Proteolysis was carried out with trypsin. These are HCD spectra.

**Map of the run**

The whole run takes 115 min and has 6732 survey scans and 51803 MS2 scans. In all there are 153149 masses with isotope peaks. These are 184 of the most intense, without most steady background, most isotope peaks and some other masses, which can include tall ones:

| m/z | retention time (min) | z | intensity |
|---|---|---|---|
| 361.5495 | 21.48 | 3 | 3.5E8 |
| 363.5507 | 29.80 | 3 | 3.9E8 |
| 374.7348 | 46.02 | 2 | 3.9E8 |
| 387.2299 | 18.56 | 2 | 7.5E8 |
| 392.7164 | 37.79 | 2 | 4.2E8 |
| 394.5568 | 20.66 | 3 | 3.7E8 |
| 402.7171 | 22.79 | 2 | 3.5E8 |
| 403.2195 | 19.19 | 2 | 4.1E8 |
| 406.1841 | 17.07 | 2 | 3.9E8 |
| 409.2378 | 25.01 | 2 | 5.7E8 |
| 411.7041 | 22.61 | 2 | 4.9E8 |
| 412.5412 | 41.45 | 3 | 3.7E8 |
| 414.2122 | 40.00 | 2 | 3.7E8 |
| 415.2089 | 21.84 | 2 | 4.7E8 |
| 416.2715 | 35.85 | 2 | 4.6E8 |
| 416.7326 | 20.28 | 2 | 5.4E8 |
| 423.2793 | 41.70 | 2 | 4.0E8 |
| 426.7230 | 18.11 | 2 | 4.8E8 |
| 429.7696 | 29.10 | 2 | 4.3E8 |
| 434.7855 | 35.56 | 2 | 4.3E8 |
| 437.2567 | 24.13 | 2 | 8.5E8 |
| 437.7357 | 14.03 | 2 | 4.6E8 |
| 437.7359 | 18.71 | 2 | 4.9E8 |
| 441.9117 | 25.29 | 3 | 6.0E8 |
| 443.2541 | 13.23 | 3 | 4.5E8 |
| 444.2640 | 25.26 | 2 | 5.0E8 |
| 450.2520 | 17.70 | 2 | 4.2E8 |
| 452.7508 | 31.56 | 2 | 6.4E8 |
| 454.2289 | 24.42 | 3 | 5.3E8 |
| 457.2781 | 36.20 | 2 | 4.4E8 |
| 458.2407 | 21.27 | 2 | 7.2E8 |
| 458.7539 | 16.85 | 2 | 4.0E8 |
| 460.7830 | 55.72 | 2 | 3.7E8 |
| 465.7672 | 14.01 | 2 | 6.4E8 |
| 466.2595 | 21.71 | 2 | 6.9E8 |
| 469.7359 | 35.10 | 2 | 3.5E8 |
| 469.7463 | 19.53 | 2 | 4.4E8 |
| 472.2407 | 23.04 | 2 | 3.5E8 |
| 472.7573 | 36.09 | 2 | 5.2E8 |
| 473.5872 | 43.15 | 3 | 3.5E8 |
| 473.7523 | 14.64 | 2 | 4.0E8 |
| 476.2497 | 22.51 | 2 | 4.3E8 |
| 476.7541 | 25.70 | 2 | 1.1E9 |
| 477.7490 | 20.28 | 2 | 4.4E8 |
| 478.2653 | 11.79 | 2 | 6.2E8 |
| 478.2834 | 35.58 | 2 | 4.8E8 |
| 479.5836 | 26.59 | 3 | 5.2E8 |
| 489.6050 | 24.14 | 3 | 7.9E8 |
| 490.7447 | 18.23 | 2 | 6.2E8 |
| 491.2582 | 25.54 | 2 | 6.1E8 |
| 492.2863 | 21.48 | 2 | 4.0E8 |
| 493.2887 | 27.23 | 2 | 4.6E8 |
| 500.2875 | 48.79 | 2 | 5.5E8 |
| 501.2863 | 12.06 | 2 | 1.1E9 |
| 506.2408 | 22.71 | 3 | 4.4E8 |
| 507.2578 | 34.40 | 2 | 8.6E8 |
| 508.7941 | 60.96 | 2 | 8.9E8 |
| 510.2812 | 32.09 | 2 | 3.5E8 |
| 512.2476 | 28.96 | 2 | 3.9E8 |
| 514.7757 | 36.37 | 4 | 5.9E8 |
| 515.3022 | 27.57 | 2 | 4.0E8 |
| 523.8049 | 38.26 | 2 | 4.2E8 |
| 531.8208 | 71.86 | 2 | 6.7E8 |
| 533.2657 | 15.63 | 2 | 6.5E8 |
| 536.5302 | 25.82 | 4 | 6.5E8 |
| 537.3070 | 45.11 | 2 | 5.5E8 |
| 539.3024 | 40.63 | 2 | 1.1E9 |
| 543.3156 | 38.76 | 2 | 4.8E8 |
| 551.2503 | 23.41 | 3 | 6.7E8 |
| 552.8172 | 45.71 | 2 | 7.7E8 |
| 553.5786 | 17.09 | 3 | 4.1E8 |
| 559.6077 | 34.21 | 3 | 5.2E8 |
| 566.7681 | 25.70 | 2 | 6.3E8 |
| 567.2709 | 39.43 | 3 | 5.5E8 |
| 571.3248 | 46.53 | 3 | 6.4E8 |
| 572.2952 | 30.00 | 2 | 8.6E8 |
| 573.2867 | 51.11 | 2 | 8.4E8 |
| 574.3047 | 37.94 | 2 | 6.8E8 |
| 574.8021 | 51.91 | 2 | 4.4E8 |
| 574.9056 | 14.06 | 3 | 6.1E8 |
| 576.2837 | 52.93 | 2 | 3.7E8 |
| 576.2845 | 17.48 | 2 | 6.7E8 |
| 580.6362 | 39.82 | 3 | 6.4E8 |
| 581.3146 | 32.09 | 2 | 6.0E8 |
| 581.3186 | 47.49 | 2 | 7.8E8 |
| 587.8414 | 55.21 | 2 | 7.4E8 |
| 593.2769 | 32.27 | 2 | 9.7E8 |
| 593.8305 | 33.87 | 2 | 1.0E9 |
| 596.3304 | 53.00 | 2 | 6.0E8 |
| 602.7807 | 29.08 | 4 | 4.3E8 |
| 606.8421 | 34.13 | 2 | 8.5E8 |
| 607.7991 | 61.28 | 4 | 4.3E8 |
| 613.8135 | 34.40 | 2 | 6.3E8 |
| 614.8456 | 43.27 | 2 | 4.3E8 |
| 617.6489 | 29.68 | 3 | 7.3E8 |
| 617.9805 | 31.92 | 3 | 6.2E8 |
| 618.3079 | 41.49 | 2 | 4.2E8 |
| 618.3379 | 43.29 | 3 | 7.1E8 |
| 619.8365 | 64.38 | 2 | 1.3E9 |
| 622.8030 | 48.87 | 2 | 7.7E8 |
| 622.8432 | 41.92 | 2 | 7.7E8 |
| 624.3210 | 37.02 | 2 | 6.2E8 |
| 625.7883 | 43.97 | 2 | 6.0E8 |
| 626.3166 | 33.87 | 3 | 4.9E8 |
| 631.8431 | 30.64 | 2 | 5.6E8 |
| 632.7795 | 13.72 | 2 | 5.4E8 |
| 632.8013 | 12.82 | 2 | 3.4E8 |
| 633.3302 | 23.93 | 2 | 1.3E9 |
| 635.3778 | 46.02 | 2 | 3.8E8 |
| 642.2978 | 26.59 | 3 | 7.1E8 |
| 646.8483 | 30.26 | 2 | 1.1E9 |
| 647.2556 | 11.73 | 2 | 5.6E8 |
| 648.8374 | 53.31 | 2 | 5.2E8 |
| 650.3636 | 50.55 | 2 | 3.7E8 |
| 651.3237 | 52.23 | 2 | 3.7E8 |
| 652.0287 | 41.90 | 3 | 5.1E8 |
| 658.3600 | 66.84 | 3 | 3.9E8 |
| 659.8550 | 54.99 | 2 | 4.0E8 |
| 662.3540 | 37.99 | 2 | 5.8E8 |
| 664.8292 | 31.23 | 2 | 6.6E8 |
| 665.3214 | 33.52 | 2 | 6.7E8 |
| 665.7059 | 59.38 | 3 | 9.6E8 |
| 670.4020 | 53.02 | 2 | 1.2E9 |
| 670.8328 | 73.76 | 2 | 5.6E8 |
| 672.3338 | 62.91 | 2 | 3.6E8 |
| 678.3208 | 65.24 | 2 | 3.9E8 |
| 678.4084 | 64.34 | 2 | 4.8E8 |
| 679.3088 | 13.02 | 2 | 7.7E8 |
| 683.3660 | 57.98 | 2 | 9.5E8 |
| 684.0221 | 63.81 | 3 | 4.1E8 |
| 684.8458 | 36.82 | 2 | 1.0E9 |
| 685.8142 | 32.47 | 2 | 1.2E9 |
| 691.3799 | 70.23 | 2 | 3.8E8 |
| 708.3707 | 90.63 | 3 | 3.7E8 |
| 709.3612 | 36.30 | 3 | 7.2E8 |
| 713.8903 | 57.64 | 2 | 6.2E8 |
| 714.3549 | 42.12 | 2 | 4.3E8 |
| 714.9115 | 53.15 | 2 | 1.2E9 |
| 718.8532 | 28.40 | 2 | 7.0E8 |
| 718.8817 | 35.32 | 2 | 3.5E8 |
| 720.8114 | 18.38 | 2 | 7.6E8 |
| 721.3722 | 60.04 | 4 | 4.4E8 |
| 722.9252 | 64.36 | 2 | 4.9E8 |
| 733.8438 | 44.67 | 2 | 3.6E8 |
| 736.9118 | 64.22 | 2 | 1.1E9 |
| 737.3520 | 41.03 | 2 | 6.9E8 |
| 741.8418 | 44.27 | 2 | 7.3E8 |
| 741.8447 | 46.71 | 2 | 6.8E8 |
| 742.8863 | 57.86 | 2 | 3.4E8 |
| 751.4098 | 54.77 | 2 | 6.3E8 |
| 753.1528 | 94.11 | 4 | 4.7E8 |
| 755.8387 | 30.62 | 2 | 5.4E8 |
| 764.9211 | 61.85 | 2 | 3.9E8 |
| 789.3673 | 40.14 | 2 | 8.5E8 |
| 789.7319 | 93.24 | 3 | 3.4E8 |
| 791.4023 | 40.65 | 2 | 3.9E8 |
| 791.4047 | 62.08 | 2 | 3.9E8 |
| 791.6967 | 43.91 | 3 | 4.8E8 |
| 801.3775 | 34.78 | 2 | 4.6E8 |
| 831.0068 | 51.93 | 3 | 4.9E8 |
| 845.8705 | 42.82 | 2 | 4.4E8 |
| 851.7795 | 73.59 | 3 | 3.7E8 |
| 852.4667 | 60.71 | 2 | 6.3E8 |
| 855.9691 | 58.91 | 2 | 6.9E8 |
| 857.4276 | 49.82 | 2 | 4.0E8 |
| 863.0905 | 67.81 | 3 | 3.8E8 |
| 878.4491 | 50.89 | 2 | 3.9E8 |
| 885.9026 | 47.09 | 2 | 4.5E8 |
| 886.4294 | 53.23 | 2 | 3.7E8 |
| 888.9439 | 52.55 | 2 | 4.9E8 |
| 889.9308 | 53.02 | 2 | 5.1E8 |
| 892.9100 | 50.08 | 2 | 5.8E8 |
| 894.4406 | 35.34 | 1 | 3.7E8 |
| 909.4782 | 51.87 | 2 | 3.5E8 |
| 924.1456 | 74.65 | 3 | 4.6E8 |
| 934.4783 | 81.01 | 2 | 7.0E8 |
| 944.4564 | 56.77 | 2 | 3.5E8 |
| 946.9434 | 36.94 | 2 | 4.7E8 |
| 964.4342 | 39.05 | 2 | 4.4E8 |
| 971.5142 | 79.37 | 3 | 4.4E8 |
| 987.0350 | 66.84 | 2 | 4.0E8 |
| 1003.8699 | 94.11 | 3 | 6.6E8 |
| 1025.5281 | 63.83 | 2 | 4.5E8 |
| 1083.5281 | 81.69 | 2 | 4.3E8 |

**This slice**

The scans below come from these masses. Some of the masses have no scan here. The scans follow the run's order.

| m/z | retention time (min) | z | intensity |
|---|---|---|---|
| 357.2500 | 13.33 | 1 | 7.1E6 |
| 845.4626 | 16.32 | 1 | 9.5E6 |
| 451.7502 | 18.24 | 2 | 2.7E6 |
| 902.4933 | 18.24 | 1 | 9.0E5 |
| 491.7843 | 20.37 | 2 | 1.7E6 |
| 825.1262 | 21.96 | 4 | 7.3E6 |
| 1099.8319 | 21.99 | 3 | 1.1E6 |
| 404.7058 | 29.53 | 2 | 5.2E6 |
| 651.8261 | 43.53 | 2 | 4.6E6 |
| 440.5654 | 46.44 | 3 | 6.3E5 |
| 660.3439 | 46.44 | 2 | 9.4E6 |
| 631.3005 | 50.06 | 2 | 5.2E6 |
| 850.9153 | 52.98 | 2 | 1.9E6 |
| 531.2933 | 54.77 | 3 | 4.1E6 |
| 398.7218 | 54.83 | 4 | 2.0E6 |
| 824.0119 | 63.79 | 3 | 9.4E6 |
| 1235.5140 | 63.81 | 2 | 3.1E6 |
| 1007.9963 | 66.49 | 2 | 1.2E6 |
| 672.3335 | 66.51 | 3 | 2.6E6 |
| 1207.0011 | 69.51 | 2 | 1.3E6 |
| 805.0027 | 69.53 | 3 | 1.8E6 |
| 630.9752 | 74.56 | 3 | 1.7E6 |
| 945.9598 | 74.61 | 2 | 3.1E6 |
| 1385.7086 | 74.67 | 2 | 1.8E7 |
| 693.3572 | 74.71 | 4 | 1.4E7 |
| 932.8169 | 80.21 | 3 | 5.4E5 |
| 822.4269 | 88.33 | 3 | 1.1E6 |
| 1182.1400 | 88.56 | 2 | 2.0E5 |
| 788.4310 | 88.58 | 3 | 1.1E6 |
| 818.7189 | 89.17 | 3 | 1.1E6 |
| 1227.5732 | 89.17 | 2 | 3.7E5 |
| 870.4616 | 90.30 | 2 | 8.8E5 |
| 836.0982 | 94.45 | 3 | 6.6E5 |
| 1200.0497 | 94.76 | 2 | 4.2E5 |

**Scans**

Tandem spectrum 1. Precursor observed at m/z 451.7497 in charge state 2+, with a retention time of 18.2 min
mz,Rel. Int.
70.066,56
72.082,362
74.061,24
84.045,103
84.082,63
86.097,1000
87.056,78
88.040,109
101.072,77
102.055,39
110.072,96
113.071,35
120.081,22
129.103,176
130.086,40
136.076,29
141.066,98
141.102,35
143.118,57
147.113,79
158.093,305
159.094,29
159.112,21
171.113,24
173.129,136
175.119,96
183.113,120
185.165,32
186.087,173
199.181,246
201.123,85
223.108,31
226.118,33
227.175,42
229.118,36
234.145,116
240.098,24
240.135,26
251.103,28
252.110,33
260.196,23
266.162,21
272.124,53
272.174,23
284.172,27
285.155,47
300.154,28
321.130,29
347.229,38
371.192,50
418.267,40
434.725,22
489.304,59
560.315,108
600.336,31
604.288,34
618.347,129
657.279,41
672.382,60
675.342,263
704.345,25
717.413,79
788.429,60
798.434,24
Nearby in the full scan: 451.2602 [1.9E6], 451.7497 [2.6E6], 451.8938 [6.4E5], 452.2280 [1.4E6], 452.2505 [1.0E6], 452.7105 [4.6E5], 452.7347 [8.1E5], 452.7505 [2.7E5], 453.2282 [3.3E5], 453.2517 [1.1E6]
Peak assignments:
* 147.11 = y1 +K
* 234.15 = y2 +S
* 347.23 = y3 +I
* 418.27 = y4 +A
* 489.30 = y5 +A
* 618.35 = y6 +E
* 717.41 = y7 +V
* 186.09 = b2 +NA
* 285.16 = b3 +V
* 129.10 = y1-H2O
* 130.09 = y1-NH3
* 201.12 = y4-NH3^2+
* 600.34 = y6-H2O
* 87.06 = a1
* 158.09 = a2
* 143.12 = internal AV-CO
* 171.11 = internal AV
* 229.12 = internal VE
* 272.12 = internal EAA
* 300.15 = internal AVE
* 371.19 = internal AVEA
* 72.08 = imm(V)
* 84.05 = imm(E-H2O)
* 84.08 = imm(K-NH3)
* 86.10 = imm(L/I)
* 102.06 = imm(E)
* 159.09 = a2 13C
Proposed peptide: NAVEAAISK - 99%

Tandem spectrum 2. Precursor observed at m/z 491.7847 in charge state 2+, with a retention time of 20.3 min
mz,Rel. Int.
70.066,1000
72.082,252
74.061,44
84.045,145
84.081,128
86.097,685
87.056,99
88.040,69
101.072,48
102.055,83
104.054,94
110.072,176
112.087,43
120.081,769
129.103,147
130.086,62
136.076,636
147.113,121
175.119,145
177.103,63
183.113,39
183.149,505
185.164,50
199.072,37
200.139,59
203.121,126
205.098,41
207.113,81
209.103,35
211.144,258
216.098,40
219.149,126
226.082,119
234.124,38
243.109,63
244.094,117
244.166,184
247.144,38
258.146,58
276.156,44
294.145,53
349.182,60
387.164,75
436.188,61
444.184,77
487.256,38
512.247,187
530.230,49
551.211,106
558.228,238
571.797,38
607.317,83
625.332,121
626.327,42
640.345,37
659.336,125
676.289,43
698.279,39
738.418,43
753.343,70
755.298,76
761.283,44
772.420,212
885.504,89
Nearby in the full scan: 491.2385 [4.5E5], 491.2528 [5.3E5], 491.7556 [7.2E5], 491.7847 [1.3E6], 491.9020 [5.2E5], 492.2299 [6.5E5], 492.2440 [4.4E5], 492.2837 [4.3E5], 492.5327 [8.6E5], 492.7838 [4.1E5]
Peak assignments:
* 147.11 = y1 +K
* 244.17 = y2 +P
* 659.34 = y6
* 772.42 = y7 +L
* 885.50 = y8 +L
* 211.14 = b2 +PL
* 129.10 = y1-H2O
* 130.09 = y1-NH3
* 183.15 = a2
* 70.07 = imm(P)
* 74.06 = imm(T)
* 84.05 = imm(E-H2O)
* 84.08 = imm(K-NH3)
* 86.10 = imm(L/I)
* 87.06 = imm(N)
* 102.06 = imm(E)
Proposed peptide: PLLAENTPK - 75%

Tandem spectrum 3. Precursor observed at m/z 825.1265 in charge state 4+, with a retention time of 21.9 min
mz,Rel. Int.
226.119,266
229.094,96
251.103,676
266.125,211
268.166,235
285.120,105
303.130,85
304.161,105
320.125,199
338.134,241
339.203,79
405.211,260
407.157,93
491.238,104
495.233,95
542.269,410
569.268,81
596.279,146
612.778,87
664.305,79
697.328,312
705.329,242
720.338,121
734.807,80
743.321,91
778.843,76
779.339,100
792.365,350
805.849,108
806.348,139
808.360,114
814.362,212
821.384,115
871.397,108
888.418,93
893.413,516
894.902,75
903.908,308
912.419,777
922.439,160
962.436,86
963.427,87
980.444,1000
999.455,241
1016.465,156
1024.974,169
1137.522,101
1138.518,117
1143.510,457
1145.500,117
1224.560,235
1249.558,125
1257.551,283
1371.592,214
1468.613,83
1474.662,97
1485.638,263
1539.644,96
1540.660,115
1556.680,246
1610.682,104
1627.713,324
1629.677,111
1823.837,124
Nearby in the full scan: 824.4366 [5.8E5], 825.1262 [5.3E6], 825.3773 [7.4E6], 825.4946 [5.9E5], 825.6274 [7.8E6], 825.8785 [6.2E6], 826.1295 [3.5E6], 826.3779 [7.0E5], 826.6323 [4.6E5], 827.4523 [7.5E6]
Peak assignments:
* 304.16 = y2 +ER
* 405.21 = y3 +T
* 542.27 = y4 +H
* 705.33 = y5 +Y
* 792.37 = y6 +S
* 893.41 = y7 +T
* 980.44 = y8 +S
* 1143.51 = y9 +Y
* 1257.55 = y10 +N
* 1371.59 = y11 +N
* 1485.64 = y12 +N
* 743.32 = y12^2+
* 1556.68 = y13 +A
* 778.84 = y13^2+
* 1627.71 = y14 +A
* 814.36 = y14^2+
* 1823.84 = y16 +PV
* 912.42 = y16^2+
* 1024.97 = y18^2+ +PQ
* 1016.47 = y27^3+
* 251.10 = b2 +SY
* 338.13 = b3 +S
* 1249.56 = b11
* 1474.66 = b13 +PQ
* 962.44 = y8-H2O
* 963.43 = y8-NH3
* 1468.61 = y12-NH3
* 734.81 = y12-NH3^2+
* 1539.64 = y13-NH3
* 1610.68 = y14-NH3
* 805.85 = y14-NH3^2+
* 903.91 = y16-NH3^2+
* 320.13 = b3-H2O
* 407.16 = b4-H2O
* 226.12 = internal QP
* 229.09 = internal NN
* 266.13 = internal QH
* 268.17 = internal PVA
* 285.12 = internal SSQ-H2O
* 303.13 = internal SSQ
* 339.20 = internal PVAA
* 491.24 = internal QHQP
* 495.23 = internal TQHQ
* 779.34 = y13^2+ 13C
* 806.35 = y14-NH3^2+ 13C
* 1540.66 = y13-NH3 13C
Proposed peptide: SYSSQTTTQHQPQPVAANNNYSTSYHTER - 99%

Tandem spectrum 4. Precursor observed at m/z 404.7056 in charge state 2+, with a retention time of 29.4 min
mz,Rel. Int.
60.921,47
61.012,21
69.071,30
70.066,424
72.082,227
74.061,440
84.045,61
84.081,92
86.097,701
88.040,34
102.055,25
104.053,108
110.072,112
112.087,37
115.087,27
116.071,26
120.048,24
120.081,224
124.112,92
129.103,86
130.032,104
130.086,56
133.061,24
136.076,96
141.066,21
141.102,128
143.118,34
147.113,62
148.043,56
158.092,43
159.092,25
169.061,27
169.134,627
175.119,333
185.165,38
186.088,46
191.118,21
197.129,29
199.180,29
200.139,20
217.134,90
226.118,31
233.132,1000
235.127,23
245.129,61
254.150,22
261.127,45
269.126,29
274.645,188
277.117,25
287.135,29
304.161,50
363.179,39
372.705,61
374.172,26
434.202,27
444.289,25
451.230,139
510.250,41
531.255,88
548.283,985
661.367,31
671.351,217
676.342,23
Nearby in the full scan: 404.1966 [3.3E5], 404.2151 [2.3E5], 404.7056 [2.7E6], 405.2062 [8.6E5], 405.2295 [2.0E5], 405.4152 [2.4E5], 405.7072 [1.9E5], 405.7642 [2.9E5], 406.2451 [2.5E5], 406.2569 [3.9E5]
Peak assignments: -
Proposed peptide: unidentified

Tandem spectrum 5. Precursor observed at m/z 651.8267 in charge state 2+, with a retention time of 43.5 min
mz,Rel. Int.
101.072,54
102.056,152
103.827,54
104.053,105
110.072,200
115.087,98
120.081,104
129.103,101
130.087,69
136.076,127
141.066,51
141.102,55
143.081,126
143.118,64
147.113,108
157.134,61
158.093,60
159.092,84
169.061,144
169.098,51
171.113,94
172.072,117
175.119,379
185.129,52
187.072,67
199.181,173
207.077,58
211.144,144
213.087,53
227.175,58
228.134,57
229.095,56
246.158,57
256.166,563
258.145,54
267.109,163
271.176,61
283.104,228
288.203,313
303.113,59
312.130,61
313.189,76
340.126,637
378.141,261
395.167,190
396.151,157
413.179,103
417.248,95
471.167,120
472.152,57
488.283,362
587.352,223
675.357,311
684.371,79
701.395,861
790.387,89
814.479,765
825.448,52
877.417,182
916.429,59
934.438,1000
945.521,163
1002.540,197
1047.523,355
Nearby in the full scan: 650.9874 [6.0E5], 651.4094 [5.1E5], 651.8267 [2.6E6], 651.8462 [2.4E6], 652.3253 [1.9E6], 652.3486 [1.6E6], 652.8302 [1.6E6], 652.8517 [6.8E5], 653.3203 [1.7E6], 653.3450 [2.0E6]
Peak assignments:
* 175.12 = y1 +R
* 288.20 = y2 +L
* 417.25 = y3 +E
* 488.28 = y4 +A
* 587.35 = y5 +V
* 701.40 = y6 +N
* 814.48 = y7 +I
* 945.52 = y8 +M
* 1002.54 = y9 +G
* 187.07 = b2 +EG
* 158.09 = y1-NH3
* 271.18 = y2-NH3
* 684.37 = y6-NH3
* 169.06 = b2-H2O
* 283.10 = b3-H2O
* 340.13 = b4-H2O
* 471.17 = b5-H2O
* 472.15 = b5-NH3
* 102.06 = a1
* 143.12 = internal VA-CO
* 171.11 = internal VA
* 172.07 = internal GN
* 228.13 = internal IN
* 229.10 = internal GNG
* 303.11 = internal NGM
* 104.05 = imm(M)
Proposed peptide: EGNGMINVAELR - 99%
Probably co-isolated: AAIIGSDGSVWAR, charge 2, m/z 651.85; its peaks: b2 143.08, y2 246.16, b3 256.17, y6 675.36, y7 790.39, y8 877.42, y9 934.44, y10 1047.52

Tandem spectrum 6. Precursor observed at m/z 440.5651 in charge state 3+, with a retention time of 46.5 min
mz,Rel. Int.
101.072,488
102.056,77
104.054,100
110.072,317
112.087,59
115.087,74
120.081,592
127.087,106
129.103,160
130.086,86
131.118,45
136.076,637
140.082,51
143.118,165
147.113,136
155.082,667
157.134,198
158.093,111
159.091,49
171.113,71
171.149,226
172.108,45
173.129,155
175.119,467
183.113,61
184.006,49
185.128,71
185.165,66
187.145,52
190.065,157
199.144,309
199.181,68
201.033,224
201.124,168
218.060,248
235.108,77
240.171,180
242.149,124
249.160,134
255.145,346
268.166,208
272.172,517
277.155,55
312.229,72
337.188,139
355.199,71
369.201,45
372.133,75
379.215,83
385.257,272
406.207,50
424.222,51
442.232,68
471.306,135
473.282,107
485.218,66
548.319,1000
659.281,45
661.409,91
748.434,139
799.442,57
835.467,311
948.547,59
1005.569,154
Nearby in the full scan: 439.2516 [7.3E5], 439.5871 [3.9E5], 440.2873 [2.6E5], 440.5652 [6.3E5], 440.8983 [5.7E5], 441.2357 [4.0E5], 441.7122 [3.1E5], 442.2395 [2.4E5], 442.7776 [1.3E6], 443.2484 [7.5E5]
Peak assignments:
* 175.12 = y1 +R
* 272.17 = y2 +P
* 385.26 = y3 +L
* 548.32 = y4 +Y
* 661.41 = y5 +I
* 748.43 = y6 +S
* 835.47 = y7 +S
* 948.55 = y8 +I
* 1005.57 = y9 +G
* 218.06 = b2 +GC(cam)
* 372.13 = b4 +PG
* 485.22 = b5 +I
* 659.28 = b7 +SS
* 158.09 = y1-NH3
* 255.15 = y2-NH3
* 190.07 = a2
* 127.09 = internal PG-CO
* 143.12 = internal GI-CO
* 155.08 = internal PG
* 171.11 = internal GI
* 173.13 = internal IS-CO
* 183.11 = internal IS-H2O
* 201.12 = internal IS
* 249.16 = internal IY-CO
* 268.17 = internal PGI
* 277.16 = internal IY
* 355.20 = internal PGIS
* 442.23 = internal PGISS
* 112.09 = imm(R-NH3)
* 136.08 = imm(Y)
Proposed peptide: GC(cam)PGISSIYLPR - 99%

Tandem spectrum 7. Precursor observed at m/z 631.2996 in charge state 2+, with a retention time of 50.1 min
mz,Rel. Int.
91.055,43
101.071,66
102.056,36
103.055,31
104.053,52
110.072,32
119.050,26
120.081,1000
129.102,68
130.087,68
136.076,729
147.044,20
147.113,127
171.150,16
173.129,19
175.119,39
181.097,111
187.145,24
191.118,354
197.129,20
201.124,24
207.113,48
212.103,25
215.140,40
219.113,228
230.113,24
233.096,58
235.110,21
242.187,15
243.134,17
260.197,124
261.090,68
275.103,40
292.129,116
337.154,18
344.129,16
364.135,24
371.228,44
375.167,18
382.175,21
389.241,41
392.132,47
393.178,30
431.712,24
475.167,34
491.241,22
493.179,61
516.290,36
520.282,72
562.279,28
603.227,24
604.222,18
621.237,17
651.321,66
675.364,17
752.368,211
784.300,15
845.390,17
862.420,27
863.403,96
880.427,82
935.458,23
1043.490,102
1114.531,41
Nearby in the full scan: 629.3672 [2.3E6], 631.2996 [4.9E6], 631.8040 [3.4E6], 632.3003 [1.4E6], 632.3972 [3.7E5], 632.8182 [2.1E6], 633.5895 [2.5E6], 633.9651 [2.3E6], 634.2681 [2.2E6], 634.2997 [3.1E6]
Peak assignments:
* 147.11 = y1 +K
* 260.20 = y2 +I
* 389.24 = y3 +E
* 520.28 = y4 +M
* 651.32 = y5 +M
* 752.37 = y6 +T
* 880.43 = y7 +Q
* 1043.49 = y8 +Y
* 1114.53 = y9 +A
* 219.11 = b2 +FA
* 382.18 = b3 +Y
* 129.10 = y1-H2O
* 130.09 = y1-NH3
* 242.19 = y2-H2O
* 371.23 = y3-H2O
* 862.42 = y7-H2O
* 863.40 = y7-NH3
* 431.71 = y7-H2O^2+
* 191.12 = a2
* 207.11 = internal AY-CO
* 212.10 = internal QT-H2O
* 215.14 = internal EI-CO
* 230.11 = internal QT
* 233.10 = internal TM
* 235.11 = internal AY
* 243.13 = internal EI
* 261.09 = internal ME
* 292.13 = internal YQ
* 364.14 = internal TMM
* 375.17 = internal YQT-H2O
* 392.13 = internal MME
* 393.18 = internal YQT
* 493.18 = internal TMME
* 101.07 = imm(Q)
* 102.06 = imm(E)
* 104.05 = imm(M)
* 120.08 = imm(F)
* 136.08 = imm(Y)
Proposed peptide: FAYQTMMEIK - 99%

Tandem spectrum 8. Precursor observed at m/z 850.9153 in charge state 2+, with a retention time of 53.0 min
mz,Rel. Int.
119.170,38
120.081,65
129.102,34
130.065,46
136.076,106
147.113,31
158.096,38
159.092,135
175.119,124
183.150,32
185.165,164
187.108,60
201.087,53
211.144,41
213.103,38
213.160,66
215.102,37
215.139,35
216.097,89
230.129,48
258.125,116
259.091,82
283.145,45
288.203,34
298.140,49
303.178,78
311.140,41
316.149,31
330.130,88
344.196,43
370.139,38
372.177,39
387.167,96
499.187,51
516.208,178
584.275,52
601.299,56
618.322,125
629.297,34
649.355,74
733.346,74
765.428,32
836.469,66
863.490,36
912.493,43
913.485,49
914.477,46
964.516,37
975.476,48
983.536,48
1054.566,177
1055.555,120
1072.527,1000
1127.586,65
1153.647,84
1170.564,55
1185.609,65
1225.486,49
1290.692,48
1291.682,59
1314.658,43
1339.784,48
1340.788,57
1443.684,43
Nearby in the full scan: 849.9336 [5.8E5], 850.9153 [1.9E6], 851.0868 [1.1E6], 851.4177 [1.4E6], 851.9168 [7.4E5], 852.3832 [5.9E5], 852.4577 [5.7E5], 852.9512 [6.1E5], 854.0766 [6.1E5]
Peak assignments:
* 175.12 = y1 +R
* 303.18 = y2 +Q
* 618.32 = y5 +VSE
* 733.35 = y6 +D
* 975.48 = y8 +LE
* 1072.53 = y9 +P
* 1185.61 = y10 +I
* 1314.66 = y11 +E
* 1443.68 = y12 +E
* 258.13 = b2 +WA
* 387.17 = b3 +E
* 516.21 = b4 +E
* 629.30 = b5 +I
* 601.30 = y5-NH3
* 230.13 = a2
* 183.15 = internal IP-CO
* 187.11 = internal VS
* 201.09 = internal AE
* 211.14 = internal IP
* 215.10 = internal DV
* 259.09 = internal EE
* 298.14 = internal VSE-H2O
* 316.15 = internal VSE
* 330.13 = internal AEE
* 372.18 = internal EEI
* 159.09 = imm(W)
Proposed peptide: WAEEIPLEDVSEQR - 99%

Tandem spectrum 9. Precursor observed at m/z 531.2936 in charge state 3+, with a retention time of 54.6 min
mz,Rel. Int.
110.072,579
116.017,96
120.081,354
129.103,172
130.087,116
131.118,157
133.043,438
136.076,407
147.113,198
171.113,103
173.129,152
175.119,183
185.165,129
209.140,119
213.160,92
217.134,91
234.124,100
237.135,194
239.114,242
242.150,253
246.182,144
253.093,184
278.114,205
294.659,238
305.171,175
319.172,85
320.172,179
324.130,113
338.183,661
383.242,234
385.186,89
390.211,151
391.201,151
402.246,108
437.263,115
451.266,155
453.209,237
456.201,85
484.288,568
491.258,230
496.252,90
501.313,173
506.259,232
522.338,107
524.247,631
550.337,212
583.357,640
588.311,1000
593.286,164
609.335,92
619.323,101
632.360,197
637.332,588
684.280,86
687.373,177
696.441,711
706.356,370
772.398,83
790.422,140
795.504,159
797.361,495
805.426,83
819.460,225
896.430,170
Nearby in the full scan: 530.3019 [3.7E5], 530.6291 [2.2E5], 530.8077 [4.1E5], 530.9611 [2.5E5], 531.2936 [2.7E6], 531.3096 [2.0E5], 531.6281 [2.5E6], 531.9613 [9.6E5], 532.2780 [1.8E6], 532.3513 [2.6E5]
Peak assignments:
* 147.11 = y1 +K
* 246.18 = y2 +V
* 383.24 = y3 +H
* 484.29 = y4 +T
* 583.36 = y5 +V
* 696.44 = y6 +L
* 795.50 = y7 +V
* 338.18 = b3 +SLH
* 453.21 = b4 +D
* 524.25 = b5 +A
* 637.33 = b6 +L
* 319.17 = b6^2+
* 797.36 = b7 +C(cam)
* 896.43 = b8 +V
* 129.10 = y1-H2O
* 130.09 = y1-NH3
* 687.37 = y12-H2O^2+
* 320.17 = b3-H2O
* 619.32 = b6-H2O
* 496.25 = b9-H2O^2+
* 173.13 = a2
* 609.34 = a6
* 185.17 = internal VL-CO
* 209.14 = internal HV-CO
* 213.16 = internal VL
* 237.14 = internal HV
* 239.11 = internal TH
* 253.09 = internal HD
* 324.13 = internal HDA
* 451.27 = internal LVTH
* 110.07 = imm(H)
* 133.04 = imm(C(cam))
Proposed peptide: SLHDALC(cam)VLVTHVK - 99%

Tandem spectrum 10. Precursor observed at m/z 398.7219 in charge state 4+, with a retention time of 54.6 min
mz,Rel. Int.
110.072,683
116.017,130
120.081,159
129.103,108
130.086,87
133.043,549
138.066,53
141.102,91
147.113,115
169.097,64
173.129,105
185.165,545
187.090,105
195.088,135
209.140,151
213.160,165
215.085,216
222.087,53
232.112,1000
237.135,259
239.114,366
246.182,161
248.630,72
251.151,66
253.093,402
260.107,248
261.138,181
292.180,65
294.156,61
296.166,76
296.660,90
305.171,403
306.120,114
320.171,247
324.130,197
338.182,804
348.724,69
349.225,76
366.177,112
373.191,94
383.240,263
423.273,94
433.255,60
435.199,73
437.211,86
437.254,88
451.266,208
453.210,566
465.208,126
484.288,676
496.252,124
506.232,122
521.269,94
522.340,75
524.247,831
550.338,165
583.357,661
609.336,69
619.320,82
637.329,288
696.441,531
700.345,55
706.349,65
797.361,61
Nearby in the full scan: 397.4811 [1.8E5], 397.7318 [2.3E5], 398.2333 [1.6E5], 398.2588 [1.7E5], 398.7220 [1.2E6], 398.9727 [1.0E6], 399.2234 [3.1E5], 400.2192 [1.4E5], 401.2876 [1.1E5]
Same neutral mass as scan 9, at another charge and at about the same time. Shared peaks include scan 9's b6, b7, y1, y2, y3, y4, y5 and y6.
Peak assignments:
* 147.11 = y1 +K
* 246.18 = y2 +V
* 383.24 = y3 +H
* 484.29 = y4 +T
* 583.36 = y5 +V
* 292.18 = y5^2+
* 696.44 = y6 +L
* 348.72 = y6^2+
* 338.18 = b3 +SLH
* 453.21 = b4 +D
* 524.25 = b5 +A
* 637.33 = b6 +L
* 797.36 = b7 +C(cam)
* 129.10 = y1-H2O
* 130.09 = y1-NH3
* 320.17 = b3-H2O
* 435.20 = b4-H2O
* 506.23 = b5-H2O
* 619.32 = b6-H2O
* 496.25 = b9-H2O^2+
* 173.13 = a2
* 609.34 = a6
* 185.17 = internal VL-CO
* 209.14 = internal HV-CO
* 213.16 = internal VL
* 232.11 = internal C(cam)V-CO
* 237.14 = internal HV
* 239.11 = internal TH
* 251.15 = internal LH
* 253.09 = internal HD
* 260.11 = internal C(cam)V
* 324.13 = internal HDA
* 366.18 = internal LHD
* 373.19 = internal LC(cam)V
* 437.21 = internal LHDA
* 437.25 = internal VTHV
* 451.27 = internal LVTH
* 110.07 = imm(H)
* 133.04 = imm(C(cam))
Proposed peptide: SLHDALC(cam)VLVTHVK - 99%

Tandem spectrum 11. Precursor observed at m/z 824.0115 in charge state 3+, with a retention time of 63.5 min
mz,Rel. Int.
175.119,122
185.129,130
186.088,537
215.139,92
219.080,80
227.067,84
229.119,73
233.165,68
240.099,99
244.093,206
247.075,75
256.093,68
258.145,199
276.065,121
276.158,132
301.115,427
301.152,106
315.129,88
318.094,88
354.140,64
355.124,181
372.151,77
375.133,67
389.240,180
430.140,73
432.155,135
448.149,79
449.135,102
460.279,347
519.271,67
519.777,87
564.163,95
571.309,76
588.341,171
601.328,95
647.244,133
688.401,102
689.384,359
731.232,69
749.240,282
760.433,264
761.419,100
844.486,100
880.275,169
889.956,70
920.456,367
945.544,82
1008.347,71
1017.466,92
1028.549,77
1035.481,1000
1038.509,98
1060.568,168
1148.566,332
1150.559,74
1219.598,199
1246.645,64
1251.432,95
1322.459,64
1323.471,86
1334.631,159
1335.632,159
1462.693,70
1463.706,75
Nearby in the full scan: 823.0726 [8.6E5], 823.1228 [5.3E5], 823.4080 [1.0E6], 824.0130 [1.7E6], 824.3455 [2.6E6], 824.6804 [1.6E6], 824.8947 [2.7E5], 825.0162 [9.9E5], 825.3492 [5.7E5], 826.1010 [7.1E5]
Peak assignments:
* 276.16 = y2 +EK
* 389.24 = y3 +L
* 460.28 = y4 +A
* 588.34 = y5 +Q
* 689.38 = y6 +T
* 760.43 = y7 +A
* 920.46 = y8 +C(cam)
* 1035.48 = y9 +D
* 1148.57 = y10 +I
* 1219.60 = y11 +A
* 1334.63 = y12 +D
* 1462.69 = y13 +Q
* 186.09 = b2 +NA
* 301.12 = b3 +D
* 432.16 = b4 +M
* 749.24 = b7 +SDD
* 880.28 = b8 +M
* 1008.35 = b9 +Q
* 1251.43 = b11 +QD
* 1322.46 = b12 +A
* 258.15 = y2-H2O
* 571.31 = y5-NH3
* 1017.47 = y9-H2O
* 731.23 = b7-H2O
* 185.13 = internal AI
* 219.08 = internal MS
* 229.12 = internal ID
* 244.09 = internal QD
* 247.08 = internal DM
* 276.07 = internal DC(cam)
* 301.15 = internal ATQ
* 315.13 = internal QDA
* 318.09 = internal SDD
* 372.15 = internal QQD
* 375.13 = internal DMQ
* 448.15 = internal DC(cam)AT
* 449.14 = internal DMSD
* 1323.47 = b12 13C
* 1335.63 = y12 13C
* 1463.71 = y13 13C
Proposed peptide: NADMSDDMQQDAIDC(cam)ATQALEK - 99%

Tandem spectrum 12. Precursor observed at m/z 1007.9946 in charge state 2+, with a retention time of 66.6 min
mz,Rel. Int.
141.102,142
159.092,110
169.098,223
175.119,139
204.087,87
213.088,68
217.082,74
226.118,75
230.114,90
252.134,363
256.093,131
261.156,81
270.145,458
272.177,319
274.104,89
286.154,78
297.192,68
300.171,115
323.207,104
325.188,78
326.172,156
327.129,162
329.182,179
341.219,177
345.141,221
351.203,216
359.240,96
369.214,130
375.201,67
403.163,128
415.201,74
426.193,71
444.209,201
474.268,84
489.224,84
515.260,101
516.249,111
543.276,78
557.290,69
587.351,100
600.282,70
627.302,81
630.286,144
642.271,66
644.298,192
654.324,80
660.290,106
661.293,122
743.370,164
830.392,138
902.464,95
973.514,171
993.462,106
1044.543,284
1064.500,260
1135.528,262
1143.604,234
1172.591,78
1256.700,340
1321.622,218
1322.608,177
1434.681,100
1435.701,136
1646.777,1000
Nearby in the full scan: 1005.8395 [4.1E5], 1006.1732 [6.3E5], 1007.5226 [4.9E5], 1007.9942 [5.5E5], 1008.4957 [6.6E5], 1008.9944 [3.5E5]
Peak assignments:
* 175.12 = y1 +R
* 489.22 = y4 +PGC(cam)
* 660.29 = y6 +GN
* 830.39 = y8 +AV
* 993.46 = y9 +Y
* 1064.50 = y10 +A
* 1135.53 = y11 +A
* 1321.62 = y12 +W
* 1434.68 = y13 +L
* 1646.78 = y15 +PD
* 169.10 = b2 +PA
* 270.15 = b3 +T
* 369.21 = b4 +V
* 252.13 = b3-H2O
* 351.20 = b4-H2O
* 141.10 = a2
* 341.22 = a4
* 213.09 = internal PD
* 272.18 = internal LW-CO
* 300.17 = internal LW
* 326.17 = internal PDL
* 415.20 = internal DLW
* 654.32 = internal PDLWAA
* 159.09 = imm(W)
Proposed peptide: PATVPDLWAAYAVGNPGC(cam)R - 99%

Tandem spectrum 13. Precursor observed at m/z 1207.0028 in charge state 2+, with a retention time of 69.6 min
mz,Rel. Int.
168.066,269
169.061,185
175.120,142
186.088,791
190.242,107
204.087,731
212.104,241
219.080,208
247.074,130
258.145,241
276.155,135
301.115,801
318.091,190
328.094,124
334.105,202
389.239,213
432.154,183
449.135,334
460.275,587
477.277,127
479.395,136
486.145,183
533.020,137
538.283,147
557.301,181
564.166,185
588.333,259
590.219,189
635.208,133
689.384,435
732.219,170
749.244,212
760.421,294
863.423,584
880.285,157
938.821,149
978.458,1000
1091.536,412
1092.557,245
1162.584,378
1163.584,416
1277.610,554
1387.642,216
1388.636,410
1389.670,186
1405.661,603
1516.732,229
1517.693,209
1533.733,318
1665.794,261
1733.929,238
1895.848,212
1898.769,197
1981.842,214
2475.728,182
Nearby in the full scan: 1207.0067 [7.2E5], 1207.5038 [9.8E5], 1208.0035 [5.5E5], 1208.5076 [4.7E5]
Against scan 11, this peptide measures about 57.02 Da lighter. Recurring here: that scan's b7, b8, y2, y3, y4, y5, y6 and y7. Shifted by that mass: scan 11's y8 to 863.42, y9 to 978.46, y10 to 1091.54, y11 to 1162.58, y12 to 1277.61.
Peak assignments:
* 276.16 = y2 +EK
* 389.24 = y3 +L
* 460.28 = y4 +A
* 588.33 = y5 +Q
* 689.38 = y6 +T
* 760.42 = y7 +A
* 863.42 = y8 +C
* 978.46 = y9 +D
* 1091.54 = y10 +I
* 1162.58 = y11 +A
* 1277.61 = y12 +D
* 1405.66 = y13 +Q
* 1533.73 = y14 +Q
* 1981.84 = y18
* 186.09 = b2 +NA
* 301.12 = b3 +D
* 432.15 = b4 +M
* 749.24 = b7 +SDD
* 880.29 = b8 +M
* 258.15 = y2-H2O
* 1387.64 = y13-H2O
* 1388.64 = y13-NH3
* 169.06 = b2-NH3
* 732.22 = b7-NH3
* 219.08 = internal MS
* 247.07 = internal DM
* 318.09 = internal SDD
* 334.11 = internal DMS
* 449.14 = internal DMSD
* 1163.58 = y11 13C
Proposed peptide: NADMSDDMQQDAIDCATQALEK - 99%

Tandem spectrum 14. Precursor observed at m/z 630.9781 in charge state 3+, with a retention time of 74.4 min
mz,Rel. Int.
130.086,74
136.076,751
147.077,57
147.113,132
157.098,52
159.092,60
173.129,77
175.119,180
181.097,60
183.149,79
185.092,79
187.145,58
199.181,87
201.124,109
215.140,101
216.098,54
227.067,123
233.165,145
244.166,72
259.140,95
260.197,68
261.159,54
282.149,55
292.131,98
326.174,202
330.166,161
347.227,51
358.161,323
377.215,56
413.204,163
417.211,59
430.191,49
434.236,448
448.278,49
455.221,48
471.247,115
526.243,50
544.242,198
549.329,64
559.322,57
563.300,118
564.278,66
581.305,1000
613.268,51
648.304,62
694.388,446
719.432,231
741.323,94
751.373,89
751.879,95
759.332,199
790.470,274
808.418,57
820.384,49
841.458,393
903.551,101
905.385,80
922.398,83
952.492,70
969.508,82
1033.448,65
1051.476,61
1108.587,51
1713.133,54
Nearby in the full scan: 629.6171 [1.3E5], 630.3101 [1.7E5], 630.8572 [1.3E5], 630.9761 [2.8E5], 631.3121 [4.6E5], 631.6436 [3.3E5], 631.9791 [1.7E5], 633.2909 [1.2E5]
Peak assignments:
* 175.12 = y1 +R
* 377.22 = y3 +TT
* 434.24 = y4 +G
* 581.31 = y5 +F
* 694.39 = y6 +L
* 841.46 = y7 +F
* 969.51 = y8 +Q
* 185.09 = b2 +SP
* 413.20 = b4 +LD
* 544.24 = b5 +M
* 759.33 = b7 +SQ
* 922.40 = b8 +Y
* 259.14 = y2-NH3
* 417.21 = y4-NH3
* 563.30 = y5-H2O
* 564.28 = y5-NH3
* 282.15 = y5-H2O^2+
* 952.49 = y8-NH3
* 613.27 = b6-H2O
* 741.32 = b7-H2O
* 157.10 = a2
* 216.10 = internal SQ
* 233.17 = internal FL-CO
* 261.16 = internal FL
* 292.13 = internal QY
* 326.17 = internal PLD
* 136.08 = imm(Y)
Proposed peptide: SPLDMSQYQFLFGTTR - 90%

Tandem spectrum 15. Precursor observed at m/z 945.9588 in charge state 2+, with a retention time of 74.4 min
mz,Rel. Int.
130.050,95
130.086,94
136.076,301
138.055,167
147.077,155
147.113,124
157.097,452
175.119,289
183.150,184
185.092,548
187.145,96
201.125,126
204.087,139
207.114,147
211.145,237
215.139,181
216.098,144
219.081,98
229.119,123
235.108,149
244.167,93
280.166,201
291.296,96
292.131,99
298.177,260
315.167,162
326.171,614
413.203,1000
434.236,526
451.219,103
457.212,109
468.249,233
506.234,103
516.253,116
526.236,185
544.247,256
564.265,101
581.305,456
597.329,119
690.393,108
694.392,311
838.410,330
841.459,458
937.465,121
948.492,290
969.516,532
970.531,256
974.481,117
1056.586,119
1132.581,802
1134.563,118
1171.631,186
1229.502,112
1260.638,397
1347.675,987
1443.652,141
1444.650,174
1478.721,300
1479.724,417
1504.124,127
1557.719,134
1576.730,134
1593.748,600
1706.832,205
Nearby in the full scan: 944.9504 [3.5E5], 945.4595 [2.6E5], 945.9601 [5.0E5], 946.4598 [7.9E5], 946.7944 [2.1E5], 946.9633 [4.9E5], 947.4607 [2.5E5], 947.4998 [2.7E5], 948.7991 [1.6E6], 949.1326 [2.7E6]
The same neutral mass as scan 14, at another charge and at about the same time. The peaks in common include scan 14's b4, b5, y1, y4, y5, y6, y7 and y8.
Peak assignments:
* 175.12 = y1 +R
* 434.24 = y4 +GTT
* 581.31 = y5 +F
* 694.39 = y6 +L
* 841.46 = y7 +F
* 969.52 = y8 +Q
* 1132.58 = y9 +Y
* 1260.64 = y10 +Q
* 1347.68 = y11 +S
* 1478.72 = y12 +M
* 1593.75 = y13 +D
* 1706.83 = y14 +L
* 185.09 = b2 +SP
* 298.18 = b3 +L
* 413.20 = b4 +D
* 544.25 = b5 +M
* 280.17 = b3-H2O
* 526.24 = b5-H2O
* 157.10 = a2
* 516.25 = a5
* 183.15 = internal PL-CO
* 201.13 = internal LD-CO
* 211.15 = internal PL
* 216.10 = internal SQ
* 219.08 = internal MS
* 229.12 = internal LD
* 292.13 = internal QY
* 326.17 = internal PLD
* 457.21 = internal PLDM
* 136.08 = imm(Y)
* 1479.72 = y12 13C
Proposed peptide: SPLDMSQYQFLFGTTR - 99%

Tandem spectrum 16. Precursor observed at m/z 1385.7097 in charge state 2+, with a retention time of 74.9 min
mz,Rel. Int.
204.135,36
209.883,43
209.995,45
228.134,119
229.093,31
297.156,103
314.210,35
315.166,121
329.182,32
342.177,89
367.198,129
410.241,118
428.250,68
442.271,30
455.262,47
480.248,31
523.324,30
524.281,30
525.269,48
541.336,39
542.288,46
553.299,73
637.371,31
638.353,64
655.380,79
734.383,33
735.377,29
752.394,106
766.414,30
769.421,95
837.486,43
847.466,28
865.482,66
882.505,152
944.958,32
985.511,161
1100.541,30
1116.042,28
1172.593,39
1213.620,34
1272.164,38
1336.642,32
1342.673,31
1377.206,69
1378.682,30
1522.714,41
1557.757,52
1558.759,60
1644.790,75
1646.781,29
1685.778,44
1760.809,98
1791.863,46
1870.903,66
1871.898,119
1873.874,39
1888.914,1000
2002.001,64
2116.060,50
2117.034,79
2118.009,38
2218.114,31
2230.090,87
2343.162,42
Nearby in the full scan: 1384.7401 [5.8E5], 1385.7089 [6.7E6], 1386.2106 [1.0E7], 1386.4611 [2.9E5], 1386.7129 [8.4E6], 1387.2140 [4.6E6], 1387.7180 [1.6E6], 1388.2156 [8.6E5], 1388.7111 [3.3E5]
Peak assignments:
* 204.14 = y2 +GK
* 367.20 = y3 +Y
* 553.30 = y5 +SV
* 985.51 = y8 +RFE
* 1100.54 = y9 +D
* 1213.62 = y10 +I
* 1342.67 = y11 +E
* 1557.76 = y13 +SQ
* 1644.79 = y14 +S
* 1791.86 = y15 +F
* 1888.91 = y16 +P
* 944.96 = y16^2+
* 2002.00 = y17 +I
* 2116.06 = y18 +N
* 2230.09 = y19 +N
* 2343.16 = y20 +L
* 228.13 = b2 +VQ
* 315.17 = b3 +S
* 428.25 = b4 +L
* 541.34 = b5 +L
* 655.38 = b6 +N
* 769.42 = b7 +N
* 882.51 = b8 +I
* 2218.11 = b19
* 1870.90 = y16-H2O
* 1871.90 = y16-NH3
* 297.16 = b3-H2O
* 410.24 = b4-H2O
* 523.32 = b5-H2O
* 637.37 = b6-H2O
* 638.35 = b6-NH3
* 752.39 = b7-NH3
* 865.48 = b8-NH3
* 1377.21 = precursor-NH3^2+
* 229.09 = internal NN
* 314.21 = internal SLL
* 329.18 = internal QSL
* 342.18 = internal LNN
* 455.26 = internal LLNN
* 1558.76 = y13 13C
Proposed peptide: VQSLLNNIPFSSQEIDRFESVYGK - 99%

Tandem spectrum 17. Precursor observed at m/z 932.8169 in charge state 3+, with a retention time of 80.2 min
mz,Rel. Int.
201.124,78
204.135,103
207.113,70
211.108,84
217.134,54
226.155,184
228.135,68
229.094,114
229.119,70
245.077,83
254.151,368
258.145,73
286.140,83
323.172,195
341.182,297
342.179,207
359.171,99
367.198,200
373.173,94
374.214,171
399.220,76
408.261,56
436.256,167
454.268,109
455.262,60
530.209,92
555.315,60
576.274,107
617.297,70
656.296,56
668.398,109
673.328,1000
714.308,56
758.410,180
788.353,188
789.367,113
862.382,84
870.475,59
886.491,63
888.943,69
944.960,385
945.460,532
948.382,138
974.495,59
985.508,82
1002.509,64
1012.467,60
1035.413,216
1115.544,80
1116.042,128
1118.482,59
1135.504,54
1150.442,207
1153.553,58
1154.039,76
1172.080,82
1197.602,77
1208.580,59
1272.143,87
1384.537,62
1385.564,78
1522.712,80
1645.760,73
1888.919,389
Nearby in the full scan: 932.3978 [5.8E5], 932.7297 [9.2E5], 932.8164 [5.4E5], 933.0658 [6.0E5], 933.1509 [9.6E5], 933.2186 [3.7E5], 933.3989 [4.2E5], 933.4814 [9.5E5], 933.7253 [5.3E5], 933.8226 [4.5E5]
Peak assignments:
* 204.14 = y2 +GK
* 367.20 = y3 +Y
* 985.51 = y8
* 1888.92 = y16
* 944.96 = y16^2+
* 1115.54 = y19^2+ +NNI
* 1172.08 = y20^2+ +L
* 1272.14 = y22^2+ +SL
* 254.15 = b2 +(+26)-VQ
* 341.18 = b3 +S
* 454.27 = b4 +L
* 323.17 = b3-H2O
* 436.26 = b4-H2O
* 226.16 = a2
* 342.18 = internal LNN
* 455.26 = internal LLNN
* 945.46 = y16^2+ 13C
* 1116.04 = y19^2+ 13C
Proposed peptide: (+26)-VQSLLNNIPFSSQEIDRFESVYGK - 35%

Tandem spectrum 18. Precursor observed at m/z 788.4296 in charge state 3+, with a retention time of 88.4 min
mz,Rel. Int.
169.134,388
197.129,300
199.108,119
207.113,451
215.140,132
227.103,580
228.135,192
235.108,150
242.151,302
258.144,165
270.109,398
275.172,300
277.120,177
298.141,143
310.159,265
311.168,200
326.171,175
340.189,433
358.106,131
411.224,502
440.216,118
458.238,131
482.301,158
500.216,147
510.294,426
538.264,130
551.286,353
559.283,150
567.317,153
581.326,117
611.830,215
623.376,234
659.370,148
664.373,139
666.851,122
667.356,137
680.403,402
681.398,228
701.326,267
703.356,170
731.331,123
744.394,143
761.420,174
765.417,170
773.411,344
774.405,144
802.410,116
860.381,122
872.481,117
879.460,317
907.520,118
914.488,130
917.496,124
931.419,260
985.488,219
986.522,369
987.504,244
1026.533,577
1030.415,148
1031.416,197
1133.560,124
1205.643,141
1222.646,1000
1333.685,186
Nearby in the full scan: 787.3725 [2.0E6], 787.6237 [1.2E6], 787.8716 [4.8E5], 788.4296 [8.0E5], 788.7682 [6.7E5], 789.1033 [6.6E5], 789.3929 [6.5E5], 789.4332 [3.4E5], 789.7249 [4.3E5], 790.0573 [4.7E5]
Peak assignments:
* 275.17 = y2 +QK
* 551.29 = y4 +FE
* 664.37 = y5 +L
* 765.42 = y6 +T
* 879.46 = y7 +N
* 1026.53 = y8 +F
* 1222.65 = y10 +PV
* 611.83 = y10^2+
* 235.11 = b2 +AY
* 744.39 = b7
* 914.49 = b9 +LG
* 258.14 = y2-NH3
* 1205.64 = y10-NH3
* 1333.69 = y11-NH3
* 666.85 = y11-H2O^2+
* 667.36 = y11-NH3^2+
* 207.11 = a2
* 340.19 = internal PEI
* 411.22 = internal PEIA
* 458.24 = internal PVFN
* 510.29 = internal PEIAV
* 623.38 = internal PEIAVL
Proposed peptide: AYPEIAVLGVQPVFNTLFEQK - 99%

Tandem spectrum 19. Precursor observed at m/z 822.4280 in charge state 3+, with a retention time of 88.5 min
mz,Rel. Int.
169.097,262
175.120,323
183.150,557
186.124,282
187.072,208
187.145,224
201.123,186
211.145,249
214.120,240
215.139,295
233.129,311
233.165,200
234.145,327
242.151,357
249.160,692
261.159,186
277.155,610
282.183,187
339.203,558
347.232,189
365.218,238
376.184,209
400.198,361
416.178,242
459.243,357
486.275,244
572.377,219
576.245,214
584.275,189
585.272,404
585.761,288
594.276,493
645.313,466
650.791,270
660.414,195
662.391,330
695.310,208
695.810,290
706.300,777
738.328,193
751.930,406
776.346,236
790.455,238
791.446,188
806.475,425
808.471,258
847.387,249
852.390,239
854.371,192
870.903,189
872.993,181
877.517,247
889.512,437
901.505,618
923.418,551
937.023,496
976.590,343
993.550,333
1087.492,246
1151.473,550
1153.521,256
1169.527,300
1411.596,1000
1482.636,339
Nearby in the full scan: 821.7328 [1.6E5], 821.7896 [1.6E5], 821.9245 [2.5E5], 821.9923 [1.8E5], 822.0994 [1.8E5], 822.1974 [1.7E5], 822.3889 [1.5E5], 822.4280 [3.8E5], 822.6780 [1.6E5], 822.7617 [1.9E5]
Peak assignments:
* 572.38 = y5
* 806.48 = y7 +YA
* 877.52 = y8 +A
* 976.59 = y9 +V
* 738.33 = b7
* 852.39 = b8 +N
* 923.42 = b9 +A
* 594.28 = b11^2+ +YT
* 695.31 = b13^2+ +MA
* 201.12 = y2-NH3
* 1169.53 = b11-H2O
* 585.27 = b11-H2O^2+
* 585.76 = b11-NH3^2+
* 650.79 = b12-H2O^2+
* 695.81 = b13^2+ 13C
Proposed peptide: HLDEVSGNAYTMAVVAYALQLAK isolated at M+1 - 90%

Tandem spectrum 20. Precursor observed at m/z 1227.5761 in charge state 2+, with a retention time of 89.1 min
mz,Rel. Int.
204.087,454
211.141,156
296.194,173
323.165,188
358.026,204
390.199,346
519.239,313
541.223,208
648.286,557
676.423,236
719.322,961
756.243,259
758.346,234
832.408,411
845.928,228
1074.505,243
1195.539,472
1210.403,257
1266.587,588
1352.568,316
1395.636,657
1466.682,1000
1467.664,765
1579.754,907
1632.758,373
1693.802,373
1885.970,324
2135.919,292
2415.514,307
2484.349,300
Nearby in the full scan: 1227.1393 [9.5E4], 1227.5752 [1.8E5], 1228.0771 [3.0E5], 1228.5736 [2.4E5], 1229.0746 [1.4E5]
Peak assignments:
* 390.20 = y3 +NEK
* 519.24 = y4 +E
* 648.29 = y5 +E
* 719.32 = y6 +A
* 832.41 = y7 +I
* 1266.59 = y11
* 1395.64 = y12 +E
* 1466.68 = y13 +A
* 1579.75 = y14 +L
Proposed peptide: ANWDSTSLLAEASEFIAEENEK - 90%

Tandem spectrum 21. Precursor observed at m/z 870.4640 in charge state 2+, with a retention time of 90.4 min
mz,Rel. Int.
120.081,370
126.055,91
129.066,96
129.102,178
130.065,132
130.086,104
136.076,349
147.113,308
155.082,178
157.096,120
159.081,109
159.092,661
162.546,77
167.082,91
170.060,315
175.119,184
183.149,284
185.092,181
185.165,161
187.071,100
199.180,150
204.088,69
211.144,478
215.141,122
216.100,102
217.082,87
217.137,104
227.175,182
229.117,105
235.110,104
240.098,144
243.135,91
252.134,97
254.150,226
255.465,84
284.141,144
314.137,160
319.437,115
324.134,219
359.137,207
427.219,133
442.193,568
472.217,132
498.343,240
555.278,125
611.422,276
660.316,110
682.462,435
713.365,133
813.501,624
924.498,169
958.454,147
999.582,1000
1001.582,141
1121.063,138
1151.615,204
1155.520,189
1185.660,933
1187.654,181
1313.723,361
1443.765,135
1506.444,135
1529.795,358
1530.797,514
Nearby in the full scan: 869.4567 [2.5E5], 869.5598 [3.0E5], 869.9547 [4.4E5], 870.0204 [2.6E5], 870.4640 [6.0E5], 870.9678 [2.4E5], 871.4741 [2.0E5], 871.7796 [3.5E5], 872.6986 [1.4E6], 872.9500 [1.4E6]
Peak assignments:
* 498.34 = y4
* 611.42 = y5 +L
* 682.46 = y6 +A
* 813.50 = y7 +M
* 999.58 = y8 +W
* 1185.66 = y9 +W
* 1313.72 = y10 +Q
* 1529.80 = y12 +SE
* 211.14 = b2 +LP
* 427.22 = b4 +SE
* 555.28 = b5 +Q
* 227.18 = y2-H2O
* 713.37 = y11-NH3^2+
* 183.15 = a2
* 157.10 = internal PS-CO
* 167.08 = internal PS-H2O
* 185.09 = internal PS
* 217.08 = internal SE
* 314.14 = internal PSE
* 442.19 = internal PSEQ
* 159.09 = imm(W)
* 1530.80 = y12 13C
Proposed peptide: LPSEQWWMALRPLL - 90%

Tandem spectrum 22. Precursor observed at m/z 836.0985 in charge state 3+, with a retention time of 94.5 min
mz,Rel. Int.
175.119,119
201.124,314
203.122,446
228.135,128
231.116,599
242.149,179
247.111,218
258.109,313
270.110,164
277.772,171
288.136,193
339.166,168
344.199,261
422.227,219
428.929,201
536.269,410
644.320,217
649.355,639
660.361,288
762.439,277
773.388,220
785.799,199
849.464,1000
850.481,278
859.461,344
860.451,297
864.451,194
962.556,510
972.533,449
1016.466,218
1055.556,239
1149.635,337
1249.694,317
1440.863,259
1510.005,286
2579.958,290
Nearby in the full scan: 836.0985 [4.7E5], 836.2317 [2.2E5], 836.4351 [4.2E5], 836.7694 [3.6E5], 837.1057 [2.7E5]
Peak assignments:
* 422.23 = y4
* 536.27 = y5 +N
* 649.36 = y6 +I
* 762.44 = y7 +L
* 849.46 = y8 +S
* 962.56 = y9 +L
* 1249.69 = y11 +TW
* 231.12 = b2 +VM
* 344.20 = b3 +L
* 773.39 = b8
* 1016.47 = b10 +QD
* 203.12 = a2
* 201.12 = internal LS
* 228.14 = internal IN
* 242.15 = internal LQ
* 258.11 = internal AAD
* 288.14 = internal TW
Proposed peptide: VMLAADTAQDLQTWLSLINSTSK - 99%

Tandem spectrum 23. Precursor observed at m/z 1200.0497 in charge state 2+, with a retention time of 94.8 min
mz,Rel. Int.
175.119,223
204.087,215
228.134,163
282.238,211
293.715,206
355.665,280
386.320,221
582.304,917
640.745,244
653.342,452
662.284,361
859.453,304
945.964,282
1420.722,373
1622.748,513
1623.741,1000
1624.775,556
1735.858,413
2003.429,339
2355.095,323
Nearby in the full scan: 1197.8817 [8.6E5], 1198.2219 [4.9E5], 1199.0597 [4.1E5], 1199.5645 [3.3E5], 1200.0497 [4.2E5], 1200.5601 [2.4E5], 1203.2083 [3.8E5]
Peak assignments:
* 175.12 = y1 +R
* 582.30 = y4 +PFY
* 653.34 = y5 +A
* 1622.75 = y14
* 662.28 = b6
* 1623.74 = y14 13C
Proposed peptide: DEFGNVISDEFSGSFLAPFYR isolated at M+2 - 75% or DEFGN(deam)VISDEFSGSFLAPFYR isolated at M+1 - 15%
A deamidated peptide is hard to tell from a heavier isotope of the unmodified one.

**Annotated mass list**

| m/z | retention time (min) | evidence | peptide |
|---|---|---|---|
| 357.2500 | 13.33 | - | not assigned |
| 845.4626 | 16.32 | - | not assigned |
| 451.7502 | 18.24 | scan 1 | NAVEAAISK |
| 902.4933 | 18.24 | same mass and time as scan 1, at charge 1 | NAVEAAISK |
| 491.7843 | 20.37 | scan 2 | PLLAENTPK (uncertain) |
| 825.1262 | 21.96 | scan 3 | SYSSQTTTQHQPQPVAANNNYSTSYHTER |
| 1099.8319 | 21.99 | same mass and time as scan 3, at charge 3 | SYSSQTTTQHQPQPVAANNNYSTSYHTER |
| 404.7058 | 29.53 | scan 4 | not assigned |
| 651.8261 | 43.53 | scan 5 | EGNGMINVAELR |
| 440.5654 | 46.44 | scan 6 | GC(cam)PGISSIYLPR |
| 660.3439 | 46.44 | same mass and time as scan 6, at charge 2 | GC(cam)PGISSIYLPR |
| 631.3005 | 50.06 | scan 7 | FAYQTMMEIK |
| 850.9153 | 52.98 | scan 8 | WAEEIPLEDVSEQR |
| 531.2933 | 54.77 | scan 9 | SLHDALC(cam)VLVTHVK |
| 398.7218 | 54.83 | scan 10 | SLHDALC(cam)VLVTHVK |
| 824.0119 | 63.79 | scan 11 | NADMSDDMQQDAIDC(cam)ATQALEK |
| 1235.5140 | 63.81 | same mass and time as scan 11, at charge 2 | NADMSDDMQQDAIDC(cam)ATQALEK |
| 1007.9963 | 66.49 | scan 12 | PATVPDLWAAYAVGNPGC(cam)R |
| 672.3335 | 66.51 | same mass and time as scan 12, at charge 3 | PATVPDLWAAYAVGNPGC(cam)R |
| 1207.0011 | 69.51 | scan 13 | NADMSDDMQQDAIDCATQALEK |
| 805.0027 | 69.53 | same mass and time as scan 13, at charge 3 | NADMSDDMQQDAIDCATQALEK |
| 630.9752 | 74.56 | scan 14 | SPLDMSQYQFLFGTTR |
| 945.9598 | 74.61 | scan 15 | SPLDMSQYQFLFGTTR |
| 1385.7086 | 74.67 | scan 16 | VQSLLNNIPFSSQEIDRFESVYGK |
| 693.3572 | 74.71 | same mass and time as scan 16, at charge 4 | VQSLLNNIPFSSQEIDRFESVYGK |
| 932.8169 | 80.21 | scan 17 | (+26)-VQSLLNNIPFSSQEIDRFESVYGK (only a guess) |
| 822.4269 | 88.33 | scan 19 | HLDEVSGNAYTMAVVAYALQLAK isolated at M+1 |
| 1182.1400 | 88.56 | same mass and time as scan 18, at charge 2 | AYPEIAVLGVQPVFNTLFEQK |
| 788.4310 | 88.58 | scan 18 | AYPEIAVLGVQPVFNTLFEQK |
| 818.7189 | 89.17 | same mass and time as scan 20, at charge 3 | ANWDSTSLLAEASEFIAEENEK |
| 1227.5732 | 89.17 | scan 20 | ANWDSTSLLAEASEFIAEENEK |
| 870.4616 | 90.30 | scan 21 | LPSEQWWMALRPLL |
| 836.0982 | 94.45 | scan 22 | VMLAADTAQDLQTWLSLINSTSK |
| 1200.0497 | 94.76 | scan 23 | DEFGNVISDEFSGSFLAPFYR isolated at M+2 (uncertain) |